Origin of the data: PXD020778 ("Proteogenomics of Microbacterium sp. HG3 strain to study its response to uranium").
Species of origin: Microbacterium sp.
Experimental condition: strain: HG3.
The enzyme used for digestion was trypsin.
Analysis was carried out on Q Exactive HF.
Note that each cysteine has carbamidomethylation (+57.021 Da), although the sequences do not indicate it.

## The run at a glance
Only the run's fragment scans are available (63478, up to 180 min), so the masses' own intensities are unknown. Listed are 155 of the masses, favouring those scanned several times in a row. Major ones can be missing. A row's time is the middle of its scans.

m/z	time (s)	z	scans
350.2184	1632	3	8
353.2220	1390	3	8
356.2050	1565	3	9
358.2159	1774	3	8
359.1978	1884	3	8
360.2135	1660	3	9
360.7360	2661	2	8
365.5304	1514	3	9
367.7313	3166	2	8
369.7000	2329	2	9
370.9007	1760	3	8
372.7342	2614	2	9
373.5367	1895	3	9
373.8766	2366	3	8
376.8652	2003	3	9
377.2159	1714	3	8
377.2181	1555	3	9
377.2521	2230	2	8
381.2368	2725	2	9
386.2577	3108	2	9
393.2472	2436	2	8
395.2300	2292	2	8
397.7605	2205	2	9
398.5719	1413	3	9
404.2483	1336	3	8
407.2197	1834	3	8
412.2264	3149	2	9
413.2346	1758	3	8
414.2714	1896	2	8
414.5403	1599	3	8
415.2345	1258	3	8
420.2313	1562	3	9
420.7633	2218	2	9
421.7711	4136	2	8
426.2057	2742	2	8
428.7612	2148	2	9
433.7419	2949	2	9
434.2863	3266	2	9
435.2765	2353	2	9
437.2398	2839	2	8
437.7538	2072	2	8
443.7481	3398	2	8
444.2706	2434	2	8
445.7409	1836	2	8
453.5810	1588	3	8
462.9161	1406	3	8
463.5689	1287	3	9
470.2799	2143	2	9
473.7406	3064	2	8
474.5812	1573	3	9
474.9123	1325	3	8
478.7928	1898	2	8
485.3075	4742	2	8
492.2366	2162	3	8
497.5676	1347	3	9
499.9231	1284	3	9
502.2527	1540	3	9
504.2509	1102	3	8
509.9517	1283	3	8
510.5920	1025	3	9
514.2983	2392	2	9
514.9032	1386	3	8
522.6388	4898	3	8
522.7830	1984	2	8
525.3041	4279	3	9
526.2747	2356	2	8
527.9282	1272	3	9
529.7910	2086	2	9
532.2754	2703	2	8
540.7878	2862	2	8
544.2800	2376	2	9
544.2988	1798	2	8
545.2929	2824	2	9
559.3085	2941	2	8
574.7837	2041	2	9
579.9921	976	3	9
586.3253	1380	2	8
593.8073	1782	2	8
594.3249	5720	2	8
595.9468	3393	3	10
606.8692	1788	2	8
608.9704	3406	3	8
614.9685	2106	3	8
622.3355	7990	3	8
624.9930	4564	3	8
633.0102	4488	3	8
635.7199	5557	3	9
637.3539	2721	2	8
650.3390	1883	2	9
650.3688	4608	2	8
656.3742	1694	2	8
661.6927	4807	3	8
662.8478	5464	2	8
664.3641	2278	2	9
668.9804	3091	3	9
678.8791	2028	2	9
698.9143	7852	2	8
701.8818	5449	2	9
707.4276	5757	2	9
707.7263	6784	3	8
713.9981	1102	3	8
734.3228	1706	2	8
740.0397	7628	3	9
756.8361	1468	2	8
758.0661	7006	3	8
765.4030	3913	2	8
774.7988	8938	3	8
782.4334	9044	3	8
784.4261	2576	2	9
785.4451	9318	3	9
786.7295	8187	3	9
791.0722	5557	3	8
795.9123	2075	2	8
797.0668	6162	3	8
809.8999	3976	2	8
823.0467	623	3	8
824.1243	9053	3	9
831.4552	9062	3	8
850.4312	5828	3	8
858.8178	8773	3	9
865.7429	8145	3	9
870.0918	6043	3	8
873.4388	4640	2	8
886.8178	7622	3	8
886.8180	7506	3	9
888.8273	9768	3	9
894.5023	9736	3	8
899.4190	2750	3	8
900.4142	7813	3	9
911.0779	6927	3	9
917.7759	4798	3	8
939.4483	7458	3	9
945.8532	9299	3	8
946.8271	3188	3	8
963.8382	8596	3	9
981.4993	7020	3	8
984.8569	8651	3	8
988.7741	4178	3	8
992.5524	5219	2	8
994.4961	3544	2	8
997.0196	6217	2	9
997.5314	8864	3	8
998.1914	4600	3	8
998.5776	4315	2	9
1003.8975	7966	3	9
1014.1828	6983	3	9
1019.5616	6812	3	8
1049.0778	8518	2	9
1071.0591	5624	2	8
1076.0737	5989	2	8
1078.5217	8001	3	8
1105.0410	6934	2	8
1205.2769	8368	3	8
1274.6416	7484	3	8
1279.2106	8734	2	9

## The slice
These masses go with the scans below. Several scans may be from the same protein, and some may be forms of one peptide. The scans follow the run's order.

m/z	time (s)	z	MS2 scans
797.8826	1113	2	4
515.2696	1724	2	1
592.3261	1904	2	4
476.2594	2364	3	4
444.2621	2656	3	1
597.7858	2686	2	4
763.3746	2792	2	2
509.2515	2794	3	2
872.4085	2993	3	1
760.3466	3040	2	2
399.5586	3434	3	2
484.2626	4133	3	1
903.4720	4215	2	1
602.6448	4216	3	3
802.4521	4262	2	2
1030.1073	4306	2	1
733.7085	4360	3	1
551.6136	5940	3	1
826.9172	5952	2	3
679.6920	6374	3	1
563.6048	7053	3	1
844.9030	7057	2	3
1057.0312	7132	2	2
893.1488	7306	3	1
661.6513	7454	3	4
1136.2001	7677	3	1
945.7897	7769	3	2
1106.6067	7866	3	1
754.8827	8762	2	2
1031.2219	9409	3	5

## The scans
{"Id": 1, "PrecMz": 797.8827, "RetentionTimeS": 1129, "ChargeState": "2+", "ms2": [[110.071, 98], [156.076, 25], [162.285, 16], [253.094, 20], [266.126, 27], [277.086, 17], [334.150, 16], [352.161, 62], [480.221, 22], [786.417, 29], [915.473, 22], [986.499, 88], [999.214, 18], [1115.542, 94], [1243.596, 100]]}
Fragment assignments:
110.071  imm(H)
253.094  int(DH)
266.126  int(HQ)
334.150  b3-H2O
352.161  b3
480.221  b4
786.417  y7
915.473  y8
986.499  y9
1115.542  y10
1243.596  y11
Top hit: VDHQEAENALNQAR, 90%

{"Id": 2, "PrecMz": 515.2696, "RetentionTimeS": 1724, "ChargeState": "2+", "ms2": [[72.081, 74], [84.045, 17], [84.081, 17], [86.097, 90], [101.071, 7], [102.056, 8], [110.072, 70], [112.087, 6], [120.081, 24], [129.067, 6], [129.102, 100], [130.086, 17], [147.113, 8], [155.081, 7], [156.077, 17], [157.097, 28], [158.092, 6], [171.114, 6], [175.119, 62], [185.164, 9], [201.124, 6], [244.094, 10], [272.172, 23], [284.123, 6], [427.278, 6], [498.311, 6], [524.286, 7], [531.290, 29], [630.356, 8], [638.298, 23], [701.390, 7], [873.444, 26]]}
Fragment assignments:
72.081  imm(V)
84.045  imm(E-H2O)
101.071  int(AG-CO)
102.056  imm(E)
112.087  imm(R-NH3)
129.067  int(AG)
129.102  a2
157.097  b2
158.092  y1-NH3
171.114  int(AV)
175.119  y1
244.094  int(GDA)
531.290  y5
630.356  y6
701.390  y7
873.444  y9
Top hit: GVGDAVEVAGR, 99%

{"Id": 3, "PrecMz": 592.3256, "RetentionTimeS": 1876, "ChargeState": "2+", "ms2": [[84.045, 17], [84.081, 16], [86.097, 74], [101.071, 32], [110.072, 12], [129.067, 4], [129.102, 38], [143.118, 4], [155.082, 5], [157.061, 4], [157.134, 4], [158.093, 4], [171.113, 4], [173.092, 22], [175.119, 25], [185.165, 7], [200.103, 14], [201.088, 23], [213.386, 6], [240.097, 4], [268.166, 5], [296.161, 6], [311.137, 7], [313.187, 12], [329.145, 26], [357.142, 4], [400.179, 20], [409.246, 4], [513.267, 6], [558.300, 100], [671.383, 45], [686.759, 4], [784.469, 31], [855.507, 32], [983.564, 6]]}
Fragment assignments:
84.045  imm(E-H2O)
86.097  imm(L/I)
101.071  imm(Q)
129.067  int(GA)
158.093  y1-NH3
173.092  a2
175.119  y1
200.103  int(QA)
201.088  b2
311.137  b3-H2O
313.187  int(QAL)
329.145  b3
400.179  b4
513.267  b5
558.300  y6
671.383  y7
784.469  y8
855.507  y9
983.564  y10
Top hit: AEQALLPASGAR, 99%

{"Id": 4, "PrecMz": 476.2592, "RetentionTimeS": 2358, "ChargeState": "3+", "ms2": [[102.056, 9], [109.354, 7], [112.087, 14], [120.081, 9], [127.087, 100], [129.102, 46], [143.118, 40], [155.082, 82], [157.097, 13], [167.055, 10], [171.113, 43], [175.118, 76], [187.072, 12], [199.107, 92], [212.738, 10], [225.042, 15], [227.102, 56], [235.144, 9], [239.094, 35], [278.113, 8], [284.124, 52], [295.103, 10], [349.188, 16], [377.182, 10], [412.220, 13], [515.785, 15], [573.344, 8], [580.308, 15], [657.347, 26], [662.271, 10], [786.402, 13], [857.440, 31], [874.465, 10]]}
Fragment assignments:
102.056  imm(E)
112.087  imm(R-NH3)
143.118  a2
171.113  b2
175.118  y1
284.124  int(GPE)
515.785  y9^2
573.344  y4
580.308  y10^2
657.347  y12^2
786.402  y6-NH3
857.440  y7-NH3
874.465  y7
Top hit: IGPEGVATELRER, 99%

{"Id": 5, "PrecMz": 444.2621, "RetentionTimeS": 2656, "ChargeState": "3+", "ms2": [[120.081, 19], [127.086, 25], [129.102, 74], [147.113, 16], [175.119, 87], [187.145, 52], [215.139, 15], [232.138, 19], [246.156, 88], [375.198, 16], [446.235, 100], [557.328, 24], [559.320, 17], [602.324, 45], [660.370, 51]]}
Fragment assignments:
175.119  y1
187.145  int(IT-CO)
215.139  int(IT)
246.156  y2
375.198  y3
446.235  y4
557.328  b5
559.320  y5
660.370  y6
Top hit: TDKVIITIAEAR via the M+1 peak, 99%

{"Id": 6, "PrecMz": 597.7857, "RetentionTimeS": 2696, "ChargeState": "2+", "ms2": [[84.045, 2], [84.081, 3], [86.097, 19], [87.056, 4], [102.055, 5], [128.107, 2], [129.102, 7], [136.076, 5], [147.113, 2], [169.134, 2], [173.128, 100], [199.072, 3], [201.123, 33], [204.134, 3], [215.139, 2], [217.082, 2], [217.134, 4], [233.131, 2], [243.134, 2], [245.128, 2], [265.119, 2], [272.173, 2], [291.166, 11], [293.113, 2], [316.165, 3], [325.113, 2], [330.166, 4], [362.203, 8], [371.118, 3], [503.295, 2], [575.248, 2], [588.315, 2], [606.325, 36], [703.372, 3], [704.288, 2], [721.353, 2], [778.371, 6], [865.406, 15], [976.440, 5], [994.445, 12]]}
Fragment assignments:
84.045  imm(E-H2O)
84.081  imm(K-NH3)
86.097  imm(L/I)
102.055  imm(E)
129.102  y1-H2O
147.113  y1
173.128  a2
199.072  int(ES-H2O)
201.123  b2
204.134  y2
215.139  int(LE-CO)
217.082  int(ES)
217.134  int(PF-CO)
243.134  int(LE)
245.128  int(PF)
291.166  y3
316.165  int(PFA)
330.166  b3
362.203  y4
588.315  y6-H2O
606.325  y6
721.353  y7
778.371  y8
865.406  y9
976.440  y10-H2O
994.445  y10
Top hit: SLESGDPFASGK, 99%

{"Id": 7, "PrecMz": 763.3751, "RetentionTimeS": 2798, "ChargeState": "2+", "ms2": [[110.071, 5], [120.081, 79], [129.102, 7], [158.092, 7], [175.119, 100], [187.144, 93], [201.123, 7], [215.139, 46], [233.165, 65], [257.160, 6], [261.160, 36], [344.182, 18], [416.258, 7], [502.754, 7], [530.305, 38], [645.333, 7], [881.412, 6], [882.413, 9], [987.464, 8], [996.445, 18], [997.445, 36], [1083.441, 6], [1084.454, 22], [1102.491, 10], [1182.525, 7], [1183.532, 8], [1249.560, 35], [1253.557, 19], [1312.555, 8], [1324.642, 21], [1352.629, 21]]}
Fragment assignments:
120.081  imm(F)
158.092  y1-NH3
175.119  y1
233.165  a2
257.160  y2-NH3
261.160  b2
416.258  y4
530.305  y5
645.333  y6
881.412  b7
996.445  b8
Top hit: FIFDSRDDNAAVR, 90%

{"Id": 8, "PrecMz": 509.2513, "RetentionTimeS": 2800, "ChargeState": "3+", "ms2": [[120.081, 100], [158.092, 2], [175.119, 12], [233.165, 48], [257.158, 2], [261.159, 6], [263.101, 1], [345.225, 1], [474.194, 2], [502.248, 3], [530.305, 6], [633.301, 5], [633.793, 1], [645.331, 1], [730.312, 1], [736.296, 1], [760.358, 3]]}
Same neutral mass as scan 7, at another charge and at about the same time. Shared peaks include that scan's b2, y1, y5 and y6.
Fragment assignments:
120.081  imm(F)
158.092  y1-NH3
175.119  y1
233.165  a2
257.158  y2-NH3
261.159  b2
263.101  int(FD)
345.225  y3
474.194  int(DSRD)
502.248  y9^2
530.305  y5
633.301  y11^2
645.331  y6
760.358  y7
Top hit: FIFDSRDDNAAVR, 99%

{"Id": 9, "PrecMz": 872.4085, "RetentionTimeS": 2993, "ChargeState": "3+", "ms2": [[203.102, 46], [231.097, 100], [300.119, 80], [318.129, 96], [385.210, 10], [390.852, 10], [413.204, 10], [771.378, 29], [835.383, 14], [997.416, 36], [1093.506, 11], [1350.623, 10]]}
Fragment assignments:
203.102  a2
231.097  b2
300.119  b3-H2O
318.129  b3
413.204  b4-H2O
771.378  y6-CH4SO
835.383  y6
Top hit: TESLPGAHMREELNSQPEM(ox)WTR, 60%; else something else, 40%

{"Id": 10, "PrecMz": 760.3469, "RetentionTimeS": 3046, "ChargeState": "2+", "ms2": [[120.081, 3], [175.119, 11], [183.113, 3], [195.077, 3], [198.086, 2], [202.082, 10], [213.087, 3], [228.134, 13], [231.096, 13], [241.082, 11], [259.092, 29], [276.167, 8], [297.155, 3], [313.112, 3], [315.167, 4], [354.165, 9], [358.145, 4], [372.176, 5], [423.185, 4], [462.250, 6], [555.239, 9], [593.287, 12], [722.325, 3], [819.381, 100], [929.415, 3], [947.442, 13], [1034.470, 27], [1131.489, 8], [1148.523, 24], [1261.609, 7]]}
Fragment assignments:
175.119  y1
202.082  int(NS)
228.134  int(LN)
231.096  a2
241.082  b2-H2O
259.092  b2
276.167  y2
297.155  int(LNS-H2O)
315.167  int(LNS)
354.165  b3-H2O
358.145  int(PEM)
372.176  b3
462.250  y3
555.239  b5-H2O
593.287  y4
722.325  y5
819.381  y6
947.442  y7
1034.470  y8
1131.489  y9-NH3
1148.523  y9
1261.609  y10
Top hit: EELNSQPEMWTR, 99%

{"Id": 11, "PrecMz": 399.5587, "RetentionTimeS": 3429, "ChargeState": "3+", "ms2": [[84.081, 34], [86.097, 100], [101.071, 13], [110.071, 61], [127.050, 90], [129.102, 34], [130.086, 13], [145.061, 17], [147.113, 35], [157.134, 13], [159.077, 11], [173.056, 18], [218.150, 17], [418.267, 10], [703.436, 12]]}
Fragment assignments:
84.081  imm(K-NH3)
86.097  imm(L/I)
110.071  imm(H)
129.102  y1-H2O
130.086  y1-NH3
145.061  a2
147.113  y1
173.056  b2
218.150  y2
418.267  y4
703.436  y7
Top hit: GDALHALTSLAK, 90%

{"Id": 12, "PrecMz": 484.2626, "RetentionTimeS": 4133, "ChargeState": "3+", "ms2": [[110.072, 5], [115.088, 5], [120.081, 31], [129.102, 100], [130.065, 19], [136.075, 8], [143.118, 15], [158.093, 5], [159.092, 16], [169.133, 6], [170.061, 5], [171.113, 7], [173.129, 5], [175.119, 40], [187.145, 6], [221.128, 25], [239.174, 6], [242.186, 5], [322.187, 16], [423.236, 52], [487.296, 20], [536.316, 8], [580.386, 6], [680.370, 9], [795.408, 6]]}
Fragment assignments:
120.081  imm(F)
158.093  y1-NH3
159.092  imm(W)
175.119  y1
242.186  b2
322.187  y2
423.236  y3
536.316  y4
680.370  y6
795.408  y7
Top hit: IKWEVDGSLTFR, 98%

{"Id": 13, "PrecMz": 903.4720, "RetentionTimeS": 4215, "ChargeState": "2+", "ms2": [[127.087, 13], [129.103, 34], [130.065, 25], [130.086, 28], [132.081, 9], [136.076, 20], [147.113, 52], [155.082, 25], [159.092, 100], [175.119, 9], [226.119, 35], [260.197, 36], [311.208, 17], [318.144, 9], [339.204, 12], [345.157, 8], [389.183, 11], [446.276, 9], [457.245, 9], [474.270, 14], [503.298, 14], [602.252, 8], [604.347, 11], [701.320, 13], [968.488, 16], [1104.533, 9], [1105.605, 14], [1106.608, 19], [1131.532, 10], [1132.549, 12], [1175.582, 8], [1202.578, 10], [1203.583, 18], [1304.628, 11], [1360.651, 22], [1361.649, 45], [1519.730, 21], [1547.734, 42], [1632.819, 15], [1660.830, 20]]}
Fragment assignments:
127.087  int(PG-CO)
129.103  y1-H2O
130.086  y1-NH3
136.076  imm(Y)
147.113  y1
155.082  int(PG)
159.092  imm(W)
260.197  y2
345.157  int(TGW)
446.276  y3
503.298  y4
602.252  b5
604.347  y5
701.320  b6
968.488  b9
1105.605  y10
1106.608  y10 iso1
1202.578  b11
1360.651  b13
Top hit: DSNERVPGIYATGWIK, 90%

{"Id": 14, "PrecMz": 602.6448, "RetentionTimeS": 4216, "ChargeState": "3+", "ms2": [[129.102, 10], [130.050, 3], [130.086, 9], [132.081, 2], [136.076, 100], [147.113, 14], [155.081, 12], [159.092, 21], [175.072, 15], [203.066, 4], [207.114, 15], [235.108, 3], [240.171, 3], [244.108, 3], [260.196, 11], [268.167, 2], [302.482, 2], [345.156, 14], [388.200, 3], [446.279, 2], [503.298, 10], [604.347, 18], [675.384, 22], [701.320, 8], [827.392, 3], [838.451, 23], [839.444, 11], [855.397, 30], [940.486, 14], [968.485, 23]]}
Same neutral mass as scan 13, in a different charge state and at about the same time. Recurring here: that scan's b6, b9, y1, y2, y3, y4 and y5.
Fragment assignments:
129.102  y1-H2O
130.086  y1-NH3
136.076  imm(Y)
147.113  y1
155.081  int(PG)
159.092  imm(W)
175.072  a2
203.066  b2
207.114  int(YA-CO)
235.108  int(YA)
244.108  int(GW)
260.196  y2
268.167  int(PGI)
345.156  int(TGW)
446.279  y3
503.298  y4
604.347  y5
675.384  y6
701.320  b6
838.451  y7
855.397  b8
940.486  a9
968.485  b9
Top hit: DSNERVPGIYATGWIK, 99%

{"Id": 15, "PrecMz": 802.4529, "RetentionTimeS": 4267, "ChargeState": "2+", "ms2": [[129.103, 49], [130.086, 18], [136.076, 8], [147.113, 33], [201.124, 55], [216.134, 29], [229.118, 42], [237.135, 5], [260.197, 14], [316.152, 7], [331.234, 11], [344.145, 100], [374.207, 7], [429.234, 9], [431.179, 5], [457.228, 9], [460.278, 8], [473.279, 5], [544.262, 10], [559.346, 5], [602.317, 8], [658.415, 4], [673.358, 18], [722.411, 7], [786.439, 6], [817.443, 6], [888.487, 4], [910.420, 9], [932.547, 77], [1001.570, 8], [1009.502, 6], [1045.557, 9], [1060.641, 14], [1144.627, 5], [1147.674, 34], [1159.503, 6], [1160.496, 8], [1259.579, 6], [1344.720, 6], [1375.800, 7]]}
Fragment assignments:
129.103  y1-H2O
130.086  y1-NH3
136.076  imm(Y)
147.113  y1
201.124  a2
216.134  int(SK)
229.118  b2
260.197  y2
316.152  a3
331.234  y3
344.145  b3
374.207  int(PIY)
429.234  a4
457.228  b4
460.278  y4
473.279  int(PIYV)
544.262  b5
559.346  y5
602.317  int(PIYVE)
673.358  int(PIYVEA)
722.411  y6
932.547  y8
1045.557  b9
1060.641  y9
1144.627  b10
1147.674  y10
Top hit: DLDISKPIYVEAIK, 99%

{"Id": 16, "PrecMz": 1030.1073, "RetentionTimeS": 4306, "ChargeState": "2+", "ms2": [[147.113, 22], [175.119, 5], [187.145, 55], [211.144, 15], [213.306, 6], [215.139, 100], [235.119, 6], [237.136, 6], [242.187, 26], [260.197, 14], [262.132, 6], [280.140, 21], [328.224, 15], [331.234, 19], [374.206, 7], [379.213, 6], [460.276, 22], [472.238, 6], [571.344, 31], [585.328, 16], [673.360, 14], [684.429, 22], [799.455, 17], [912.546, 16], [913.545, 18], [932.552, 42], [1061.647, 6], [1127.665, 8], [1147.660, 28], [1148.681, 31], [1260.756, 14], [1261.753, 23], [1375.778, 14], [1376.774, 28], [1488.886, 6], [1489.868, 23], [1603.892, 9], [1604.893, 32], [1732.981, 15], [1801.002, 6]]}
Against scan 15, the neutral mass is about 455.31 Da heavier. The peaks in common include scan 15's y1, y2, y3, y4 and y8. Shifted by that mass: scan 15's b2 to 684.429 (b6 here), b3 to 799.455 (b7 here), b4 to 912.546 (b8 here).
Fragment assignments:
147.113  y1
187.145  a2
211.144  int(PI)
215.139  b2
242.187  y2-H2O
260.197  y2
328.224  b3
331.234  y3
374.206  int(PIY)
460.276  y4
472.238  int(KDLD)
571.344  b5
684.429  b6
799.455  b7
912.546  b8
913.545  b8 iso1
932.552  y8
1127.665  b10
1260.756  y11
1375.778  y12
1603.892  y14
Top hit: TLIKDLDISKPIYVEAIK, 99%

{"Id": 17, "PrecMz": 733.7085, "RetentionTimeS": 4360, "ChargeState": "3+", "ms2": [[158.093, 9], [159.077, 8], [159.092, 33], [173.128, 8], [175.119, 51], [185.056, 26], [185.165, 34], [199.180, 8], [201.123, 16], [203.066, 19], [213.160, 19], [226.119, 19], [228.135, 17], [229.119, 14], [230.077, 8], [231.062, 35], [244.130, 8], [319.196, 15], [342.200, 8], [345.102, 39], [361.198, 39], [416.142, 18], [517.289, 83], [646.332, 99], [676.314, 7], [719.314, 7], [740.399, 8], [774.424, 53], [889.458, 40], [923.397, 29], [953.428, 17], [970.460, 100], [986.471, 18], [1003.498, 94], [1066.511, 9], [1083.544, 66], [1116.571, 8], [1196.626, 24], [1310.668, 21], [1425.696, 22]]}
Fragment assignments:
158.093  y1-NH3
159.092  imm(W)
175.119  y1
201.123  int(LD-CO)
203.066  a2
228.135  int(LN)
229.119  int(LD)
230.077  int(DN)
231.062  b2
244.130  int(DK)
342.200  int(LDI)
345.102  b3
361.198  y2
416.142  b4
517.289  y4
646.332  y5
774.424  y6
889.458  y7
953.428  b9-NH3
970.460  b9
986.471  y8-NH3
1003.498  y8
1066.511  b10-NH3
1083.544  b10
1116.571  y9
1196.626  b11
1310.668  b12
1425.696  b13
Top hit: DDNAAVRLDILNDKEGVWR, 99%

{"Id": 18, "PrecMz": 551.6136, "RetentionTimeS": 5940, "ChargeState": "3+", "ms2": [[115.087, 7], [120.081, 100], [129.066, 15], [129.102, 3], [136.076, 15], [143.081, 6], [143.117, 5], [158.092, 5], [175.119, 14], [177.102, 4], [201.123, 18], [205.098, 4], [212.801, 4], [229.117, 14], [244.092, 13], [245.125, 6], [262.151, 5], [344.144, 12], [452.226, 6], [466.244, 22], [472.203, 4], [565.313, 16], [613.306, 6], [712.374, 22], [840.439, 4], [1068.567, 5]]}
Fragment assignments:
120.081  imm(F)
129.066  b2
136.076  imm(Y)
158.092  y1-NH3
175.119  y1
201.123  int(DL-CO)
229.117  int(DL)
244.092  b3
344.144  int(DLD)
452.226  y3
472.203  b5
565.313  y4
712.374  y5
840.439  y6
Top hit: GADLDLDLQFINYR, 99%

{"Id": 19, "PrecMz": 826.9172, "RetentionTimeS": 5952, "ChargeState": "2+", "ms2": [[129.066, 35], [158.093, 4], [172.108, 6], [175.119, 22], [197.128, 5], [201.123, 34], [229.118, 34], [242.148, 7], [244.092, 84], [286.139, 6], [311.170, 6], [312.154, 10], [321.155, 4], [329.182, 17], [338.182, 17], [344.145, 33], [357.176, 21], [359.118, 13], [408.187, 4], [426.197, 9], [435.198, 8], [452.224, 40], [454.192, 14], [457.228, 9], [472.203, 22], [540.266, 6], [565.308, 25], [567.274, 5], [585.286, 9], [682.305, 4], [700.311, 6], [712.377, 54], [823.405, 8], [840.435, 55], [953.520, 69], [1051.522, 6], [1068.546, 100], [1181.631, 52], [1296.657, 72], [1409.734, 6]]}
The same neutral mass as scan 18, at another charge and at about the same time. The peaks in common include that scan's b2, b3, b5, y1, y3, y4, y5 and y6.
Fragment assignments:
129.066  b2
158.093  y1-NH3
175.119  y1
201.123  int(DL-CO)
229.118  int(DL)
242.148  int(LQ)
244.092  b3
321.155  y2-NH3
329.182  a4
338.182  y2
344.145  int(DLD)
357.176  b4
435.198  y3-NH3
452.224  y3
454.192  b5-H2O
457.228  int(DLDL)
472.203  b5
565.308  y4
567.274  b6-H2O
585.286  b6
682.305  b7-H2O
700.311  b7
712.377  y5
823.405  y6-NH3
840.435  y6
953.520  y7
1051.522  y8-NH3
1068.546  y8
1181.631  y9
1296.657  y10
1409.734  y11
Top hit: GADLDLDLQFINYR, 99%

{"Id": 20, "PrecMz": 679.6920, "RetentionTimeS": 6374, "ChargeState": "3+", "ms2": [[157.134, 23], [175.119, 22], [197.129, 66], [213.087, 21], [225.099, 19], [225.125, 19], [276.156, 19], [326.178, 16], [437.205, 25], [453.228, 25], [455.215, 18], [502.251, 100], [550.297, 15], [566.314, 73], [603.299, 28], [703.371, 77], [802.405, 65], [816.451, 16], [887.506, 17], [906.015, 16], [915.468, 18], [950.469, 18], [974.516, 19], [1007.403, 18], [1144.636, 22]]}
Fragment assignments:
175.119  y1
197.129  a2
225.099  int(SH)
225.125  b2
437.205  b4-H2O
453.228  y3
455.215  b4
550.297  b5-H2O
566.314  y4
703.371  y5
816.451  y6
887.506  y7
950.469  b9
974.516  y8
1144.636  y10
Top hit: (pyro)-QIETLSHTGLSALHLMFR, 99%

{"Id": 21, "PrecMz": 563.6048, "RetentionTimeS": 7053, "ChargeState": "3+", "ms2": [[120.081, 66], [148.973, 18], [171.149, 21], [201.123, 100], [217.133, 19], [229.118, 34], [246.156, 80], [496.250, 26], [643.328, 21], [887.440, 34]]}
Fragment assignments:
120.081  imm(F)
201.123  a2
229.118  b2
496.250  y4
643.328  y5
887.440  y7
Top hit: DLVVDMEPFFASYR, 90%

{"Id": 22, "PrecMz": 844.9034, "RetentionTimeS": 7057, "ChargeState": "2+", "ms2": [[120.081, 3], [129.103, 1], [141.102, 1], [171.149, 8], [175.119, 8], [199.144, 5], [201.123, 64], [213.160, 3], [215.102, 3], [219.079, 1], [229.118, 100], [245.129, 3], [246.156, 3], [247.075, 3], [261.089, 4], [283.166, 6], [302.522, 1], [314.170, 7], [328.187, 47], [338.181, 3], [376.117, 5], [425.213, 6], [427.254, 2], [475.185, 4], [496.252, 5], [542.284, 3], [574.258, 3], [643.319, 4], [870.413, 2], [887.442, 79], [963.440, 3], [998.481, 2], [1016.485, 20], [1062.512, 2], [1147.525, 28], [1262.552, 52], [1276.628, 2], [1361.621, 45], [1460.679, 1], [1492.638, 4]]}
The same neutral mass as scan 21, at another charge and at about the same time. Recurring here: scan 21's b2, y4, y5 and y7.
Fragment assignments:
120.081  imm(F)
171.149  int(VV-CO)
175.119  y1
199.144  int(VV)
201.123  a2
213.160  int(LV)
215.102  int(VD)
219.079  int(DM-CO)
229.118  b2
245.129  int(PF)
247.075  int(DM)
261.089  int(ME)
314.170  int(VVD)
328.187  b3
338.181  y2
376.117  int(DME)
425.213  y3
427.254  b4
475.185  int(VDME)
496.252  y4
542.284  b5
643.319  y5
870.413  y7-NH3
887.442  y7
998.481  y8-H2O
1016.485  y8
1147.525  y9
1262.552  y10
1361.621  y11
1460.679  y12
Top hit: DLVVDMEPFFASYR, 99%

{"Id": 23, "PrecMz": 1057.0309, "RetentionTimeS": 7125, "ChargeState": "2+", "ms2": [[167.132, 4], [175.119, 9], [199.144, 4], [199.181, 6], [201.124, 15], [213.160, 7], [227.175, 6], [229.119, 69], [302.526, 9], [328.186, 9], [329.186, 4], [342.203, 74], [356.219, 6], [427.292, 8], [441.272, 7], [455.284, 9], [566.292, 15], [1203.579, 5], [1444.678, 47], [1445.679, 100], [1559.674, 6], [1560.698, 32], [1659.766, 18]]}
Fragment assignments:
175.119  y1
199.181  int(LL-CO)
201.124  a2
213.160  int(LV)
227.175  int(LL)
229.119  b2
328.186  int(LVD)
342.203  b3
356.219  int(ELL)
427.292  a4
441.272  int(LLVD)
455.284  b4
566.292  y4
1203.579  y9
1444.678  y12
Top hit: VELLVDPGSFVEFDEYVR, 90%

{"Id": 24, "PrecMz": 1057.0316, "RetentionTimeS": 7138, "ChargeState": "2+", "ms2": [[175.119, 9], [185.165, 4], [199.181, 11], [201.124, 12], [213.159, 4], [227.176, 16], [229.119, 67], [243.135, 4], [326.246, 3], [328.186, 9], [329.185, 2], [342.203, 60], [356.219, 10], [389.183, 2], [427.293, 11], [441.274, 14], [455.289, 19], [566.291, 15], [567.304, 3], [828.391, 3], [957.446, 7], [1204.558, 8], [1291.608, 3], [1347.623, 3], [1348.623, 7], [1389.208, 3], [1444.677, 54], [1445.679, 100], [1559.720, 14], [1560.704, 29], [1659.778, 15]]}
The same precursor as scan 23 and at about the same time. Recurring here: that scan's b2, b3, b4, y1, y4 and y12.
Fragment assignments:
175.119  y1
185.165  int(LV-CO)
199.181  int(LL-CO)
201.124  a2
213.159  int(LV)
227.176  int(LL)
229.119  b2
243.135  int(EL)
326.246  int(LLV)
328.186  int(LVD)
342.203  b3
356.219  int(ELL)
389.183  int(PGSF)
427.293  a4
441.274  int(LLVD)
455.289  b4
566.291  y4
828.391  y6
1347.623  y11
1444.677  y12
Top hit: VELLVDPGSFVEFDEYVR, 99%

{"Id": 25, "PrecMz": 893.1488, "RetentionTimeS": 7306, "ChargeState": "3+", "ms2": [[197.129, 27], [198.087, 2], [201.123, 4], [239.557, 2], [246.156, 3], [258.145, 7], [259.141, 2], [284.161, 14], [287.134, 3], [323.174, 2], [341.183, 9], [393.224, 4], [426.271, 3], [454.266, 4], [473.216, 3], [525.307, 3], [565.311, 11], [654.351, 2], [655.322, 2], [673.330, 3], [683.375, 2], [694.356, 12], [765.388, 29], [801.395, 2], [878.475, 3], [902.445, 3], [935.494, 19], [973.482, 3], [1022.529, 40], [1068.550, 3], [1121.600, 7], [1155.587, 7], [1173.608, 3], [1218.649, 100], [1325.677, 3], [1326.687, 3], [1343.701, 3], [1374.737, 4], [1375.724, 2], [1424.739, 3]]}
Fragment assignments: none made
Top hit: unknown

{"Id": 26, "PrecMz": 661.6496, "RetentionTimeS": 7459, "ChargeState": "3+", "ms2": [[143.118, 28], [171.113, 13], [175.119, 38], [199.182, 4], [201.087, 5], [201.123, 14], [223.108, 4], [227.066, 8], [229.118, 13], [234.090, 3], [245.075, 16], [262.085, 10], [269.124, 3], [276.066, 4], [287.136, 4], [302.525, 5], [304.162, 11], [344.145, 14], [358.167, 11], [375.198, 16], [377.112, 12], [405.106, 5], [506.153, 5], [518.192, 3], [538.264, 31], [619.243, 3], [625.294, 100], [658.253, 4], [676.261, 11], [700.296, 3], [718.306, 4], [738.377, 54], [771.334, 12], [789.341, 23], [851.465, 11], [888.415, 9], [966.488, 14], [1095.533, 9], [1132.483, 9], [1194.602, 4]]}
Fragment assignments:
143.118  a2
171.113  b2
175.119  y1
201.087  int(AE)
201.123  int(VT)
227.066  int(DE-H2O)
229.118  int(VE)
234.090  int(TC-CO)
245.075  int(DE)
262.085  int(TC)
276.066  int(CD)
287.136  y2-NH3
304.162  y2
344.145  int(VED)
375.198  y3
377.112  int(TCD)
405.106  int(CDE)
506.153  int(TCDE)
518.192  int(CDEI)
538.264  y4
625.294  y5
658.253  b6-H2O
676.261  b6
738.377  y6
771.334  b7-H2O
789.341  b7
851.465  y7
888.415  b8
966.488  y8
1095.533  y9
1132.483  b10
1194.602  y10
Top hit: AVTCDEIVEDLLSYAER, 99%

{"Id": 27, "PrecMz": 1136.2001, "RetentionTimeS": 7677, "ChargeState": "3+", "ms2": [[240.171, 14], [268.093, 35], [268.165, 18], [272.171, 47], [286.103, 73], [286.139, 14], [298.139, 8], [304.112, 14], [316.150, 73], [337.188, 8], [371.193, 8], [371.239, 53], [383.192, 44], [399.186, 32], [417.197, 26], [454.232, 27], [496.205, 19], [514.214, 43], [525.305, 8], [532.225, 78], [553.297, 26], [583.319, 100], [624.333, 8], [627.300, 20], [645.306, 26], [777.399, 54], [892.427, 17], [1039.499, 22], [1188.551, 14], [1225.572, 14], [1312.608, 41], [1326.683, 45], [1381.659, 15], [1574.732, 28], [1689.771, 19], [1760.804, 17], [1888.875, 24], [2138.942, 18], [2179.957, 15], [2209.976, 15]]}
Fragment assignments:
268.165  int(IPG)
272.171  y2
286.103  b3-H2O
286.139  int(GID)
298.139  int(SLD-H2O)
304.112  b3
316.150  int(SLD)
371.239  y3
383.192  int(DIPG)
399.186  b4-H2O
417.197  b4
454.232  int(PGIDA)
514.214  b5-H2O
532.225  b5
553.297  int(PGIDAV)
583.319  y5
627.300  b6-H2O
645.306  b6
777.399  y7
892.427  y8
1039.499  y9
1225.572  y10
1312.608  y11
1381.659  y26^2
1574.732  y13
1689.771  y14
1760.804  y15
1888.875  y17
2138.942  y19
2209.976  y20
Top hit: DTSLDIPGIDAVASYGAADYVSWFDGHPDVPR, 50%; else DTSLDLPGIDAVASYGAADYVSWFDGHPDVPR, 50%

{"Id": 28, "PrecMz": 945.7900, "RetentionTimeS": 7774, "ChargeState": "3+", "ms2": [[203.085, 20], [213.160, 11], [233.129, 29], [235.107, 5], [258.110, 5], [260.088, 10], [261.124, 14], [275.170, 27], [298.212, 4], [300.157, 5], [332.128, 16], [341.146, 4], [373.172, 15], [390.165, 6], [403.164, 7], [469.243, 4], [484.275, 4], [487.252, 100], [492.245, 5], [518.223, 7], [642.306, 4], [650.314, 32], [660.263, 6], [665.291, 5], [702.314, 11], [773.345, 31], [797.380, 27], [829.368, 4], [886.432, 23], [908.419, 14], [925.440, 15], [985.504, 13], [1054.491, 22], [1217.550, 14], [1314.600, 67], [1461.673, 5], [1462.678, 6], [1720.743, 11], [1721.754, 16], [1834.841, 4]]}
Fragment assignments:
203.085  b2
213.160  int(LV)
233.129  int(FP(ox)-CO)
258.110  int(EQ)
260.088  int(GSD)
261.124  int(FP(ox))
275.170  y3
298.212  int(ALL)
300.157  int(DAL)
332.128  b3
341.146  int(PDGA)
373.172  y4-NH3
403.164  b4
469.243  y5-H2O
487.252  y5
650.314  y6
660.263  b7
773.345  b8
797.380  y7
886.432  b9
908.419  y8-NH3
925.440  y8
985.504  b10
1054.491  y9
1217.550  y10
Top hit: AMEAADALLVLGSDFP(ox)YEQFYPDGAK via the M+1 peak, 90%

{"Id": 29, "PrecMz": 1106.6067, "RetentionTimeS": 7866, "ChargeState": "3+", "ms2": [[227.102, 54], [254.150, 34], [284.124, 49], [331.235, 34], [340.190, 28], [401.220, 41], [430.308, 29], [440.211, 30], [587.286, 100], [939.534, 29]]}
Fragment assignments:
227.102  int(PE)
254.150  int(PVG)
284.124  b3
331.235  y3
340.190  int(PEL)
401.220  int(PVGF)
430.308  y4
440.211  b5
587.286  b6
Top hit: ADPVGFVEQAPN(deam)ATLLIDELQRAPELVVALK, 25%; else ADPVGFVEQAPNATLLIDELQRAPELVVALK via the M+1 peak, 15%; else ADPVGFVEQ(deam)APNATLLIDELQRAPELVVALK, 10%; else ADPVGFVEQAPNATLLIDELQ(deam)RAPELVVALK, 5%; else something else, 45%

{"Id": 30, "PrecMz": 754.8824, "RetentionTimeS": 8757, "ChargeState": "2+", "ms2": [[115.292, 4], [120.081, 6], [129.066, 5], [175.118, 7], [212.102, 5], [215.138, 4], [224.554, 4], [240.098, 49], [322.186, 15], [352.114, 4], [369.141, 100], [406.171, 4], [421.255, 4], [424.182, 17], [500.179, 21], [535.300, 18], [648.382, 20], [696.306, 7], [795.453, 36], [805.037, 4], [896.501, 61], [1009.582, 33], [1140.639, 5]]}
Fragment assignments:
120.081  imm(F)
175.118  y1
212.102  a2
215.138  int(LT)
240.098  b2
322.186  y2
352.114  b3-NH3
369.141  b3
421.255  y3
500.179  b4
535.300  y4
648.382  y5
696.306  b6-H2O
795.453  y6
896.501  y7
1009.582  y8
1140.639  y9
Top hit: (pyro)-QQEMLTFLNVFR, 99%

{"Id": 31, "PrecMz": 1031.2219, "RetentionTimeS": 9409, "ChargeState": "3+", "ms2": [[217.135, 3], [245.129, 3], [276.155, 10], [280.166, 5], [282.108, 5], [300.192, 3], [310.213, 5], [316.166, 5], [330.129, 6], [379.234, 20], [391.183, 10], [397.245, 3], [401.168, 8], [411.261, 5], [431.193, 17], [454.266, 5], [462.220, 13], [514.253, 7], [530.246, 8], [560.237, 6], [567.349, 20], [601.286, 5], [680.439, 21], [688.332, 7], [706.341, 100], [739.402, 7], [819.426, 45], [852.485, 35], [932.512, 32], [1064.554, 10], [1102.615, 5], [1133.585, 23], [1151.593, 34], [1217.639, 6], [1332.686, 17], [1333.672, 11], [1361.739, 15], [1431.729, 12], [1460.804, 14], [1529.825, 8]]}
Fragment assignments:
217.135  int(PF-CO)
245.129  int(PF)
276.155  y2
300.192  int(LVS)
310.213  int(PLV)
316.166  int(PFA)
330.129  int(VDD)
391.183  y3
397.245  int(SPLV)
401.168  int(VDDA)
411.261  b4
431.193  int(PFAD)
454.266  int(PTVGV)
462.220  y4
560.237  int(PFADE)
567.349  b6
680.439  b7
688.332  y6-H2O
706.341  y6
819.426  y7
852.485  b9
932.512  y8
1064.554  b11
1102.615  y10
1133.585  b12-H2O
1151.593  b12
1217.639  y11
1332.686  y12
1361.739  b14
1431.729  y13
1460.804  b15
1529.825  b16-H2O
Top hit: IPTVGVIGDPDSPLVSLVDDAVLLPFADEK, 98%

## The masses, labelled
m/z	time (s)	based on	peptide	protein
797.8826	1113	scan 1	VDHQEAENALNQAR	YajQ family cyclic di-GMP-binding protein (A0ACD4B4C5)
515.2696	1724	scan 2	GVGDAVEVAGR	DNA polymerase III subunit delta (A0ACD4B3F4)
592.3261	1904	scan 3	AEQALLPASGAR	SIS domain-containing protein (A0A4Y4B3V6)
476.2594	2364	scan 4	IGPEGVATELRER	-
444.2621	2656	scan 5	TDKVIITIAEAR via the M+1 peak	DNA polymerase III subunit delta (A0ACD4B3F4)
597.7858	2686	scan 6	SLESGDPFASGK	YajQ family cyclic di-GMP-binding protein (A0ACD4B4C5)
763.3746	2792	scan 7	FIFDSRDDNAAVR	Succinate dehydrogenase iron-sulfur subunit (A0ACD4B9V7)
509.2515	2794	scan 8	FIFDSRDDNAAVR	Succinate dehydrogenase iron-sulfur subunit (A0ACD4B9V7)
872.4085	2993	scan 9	TESLPGAHMREELNSQPEM(ox)WTR (uncertain)	SIS domain-containing protein (A0A4Y4B3V6), if the peptide is right
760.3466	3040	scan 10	EELNSQPEMWTR	SIS domain-containing protein (A0A4Y4B3V6)
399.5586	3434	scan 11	GDALHALTSLAK	-
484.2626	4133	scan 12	IKWEVDGSLTFR	Succinate dehydrogenase iron-sulfur subunit (A0ACD4B9V7)
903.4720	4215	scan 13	DSNERVPGIYATGWIK	ferredoxin--NADP(+) reductase (A0AAJ5SKX8)
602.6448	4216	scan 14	DSNERVPGIYATGWIK	ferredoxin--NADP(+) reductase (A0AAJ5SKX8)
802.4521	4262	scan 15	DLDISKPIYVEAIK	Succinate dehydrogenase iron-sulfur subunit (A0ACD4B9V7)
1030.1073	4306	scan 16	TLIKDLDISKPIYVEAIK	Succinate dehydrogenase iron-sulfur subunit (A0ACD4B9V7)
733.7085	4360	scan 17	DDNAAVRLDILNDKEGVWR	Succinate dehydrogenase iron-sulfur subunit (A0ACD4B9V7)
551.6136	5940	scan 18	GADLDLDLQFINYR	YajQ family cyclic di-GMP-binding protein (A0ACD4B4C5)
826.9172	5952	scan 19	GADLDLDLQFINYR	YajQ family cyclic di-GMP-binding protein (A0ACD4B4C5)
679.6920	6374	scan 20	(pyro)-QIETLSHTGLSALHLMFR	DUF1972 domain-containing protein (A0ACD4B720)
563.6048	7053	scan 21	DLVVDMEPFFASYR	Succinate dehydrogenase iron-sulfur subunit (A0ACD4B9V7)
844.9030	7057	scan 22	DLVVDMEPFFASYR	Succinate dehydrogenase iron-sulfur subunit (A0ACD4B9V7)
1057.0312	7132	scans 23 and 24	VELLVDPGSFVEFDEYVR	-
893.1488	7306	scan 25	unassigned	-
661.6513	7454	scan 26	AVTCDEIVEDLLSYAER	-
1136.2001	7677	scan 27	DTSLDIPGIDAVASYGAADYVSWFDGHPDVPR (I or L uncertain)	ferredoxin--NADP(+) reductase (A0AAJ5SKX8)
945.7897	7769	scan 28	AMEAADALLVLGSDFP(ox)YEQFYPDGAK via the M+1 peak	-
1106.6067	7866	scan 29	ADPVGFVEQAPN(deam)ATLLIDELQRAPELVVALK (only a guess)	-
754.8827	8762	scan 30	(pyro)-QQEMLTFLNVFR	-
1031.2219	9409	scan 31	IPTVGVIGDPDSPLVSLVDDAVLLPFADEK	a variant or close relative of SIS domain-containing protein (A0A4Y4B3V6)

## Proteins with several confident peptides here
- Scans 1, 6, 18 and 19: 3 peptides of YajQ family cyclic di-GMP-binding protein (NMQ05_14680, A0ACD4B4C5, Microbacterium maritypicum). These scans cover residues 12-25, 78-89 and 149-162 of its 162 residues.
- Scans 2 and 5: 2 peptides of DNA polymerase III subunit delta (NMQ05_13855, A0ACD4B3F4, Microbacterium maritypicum). These scans cover residues 86-97 and 229-239 of its 385 residues.
- Scans 3, 10 and 31: 3 peptides of SIS domain-containing protein (MLI01_00550, A0A4Y4B3V6, Microbacterium maritypicum) or of its close relatives. Scan 9 may belong here too.
- Scans 7, 8, 12, 15, 16, 17, 21 and 22: 6 peptides of Succinate dehydrogenase iron-sulfur subunit (NMQ05_06185, A0ACD4B9V7, Microbacterium maritypicum). These scans cover residues 60-71, 96-113, 120-133 and 198-222 of its 255 residues.
- Scans 13, 14 and 27: 2 peptides of ferredoxin--NADP(+) reductase (PWF71_13845, A0AAJ5SKX8, Microbacterium maritypicum). These scans cover residues 106-137 and 352-367 of its 457 residues.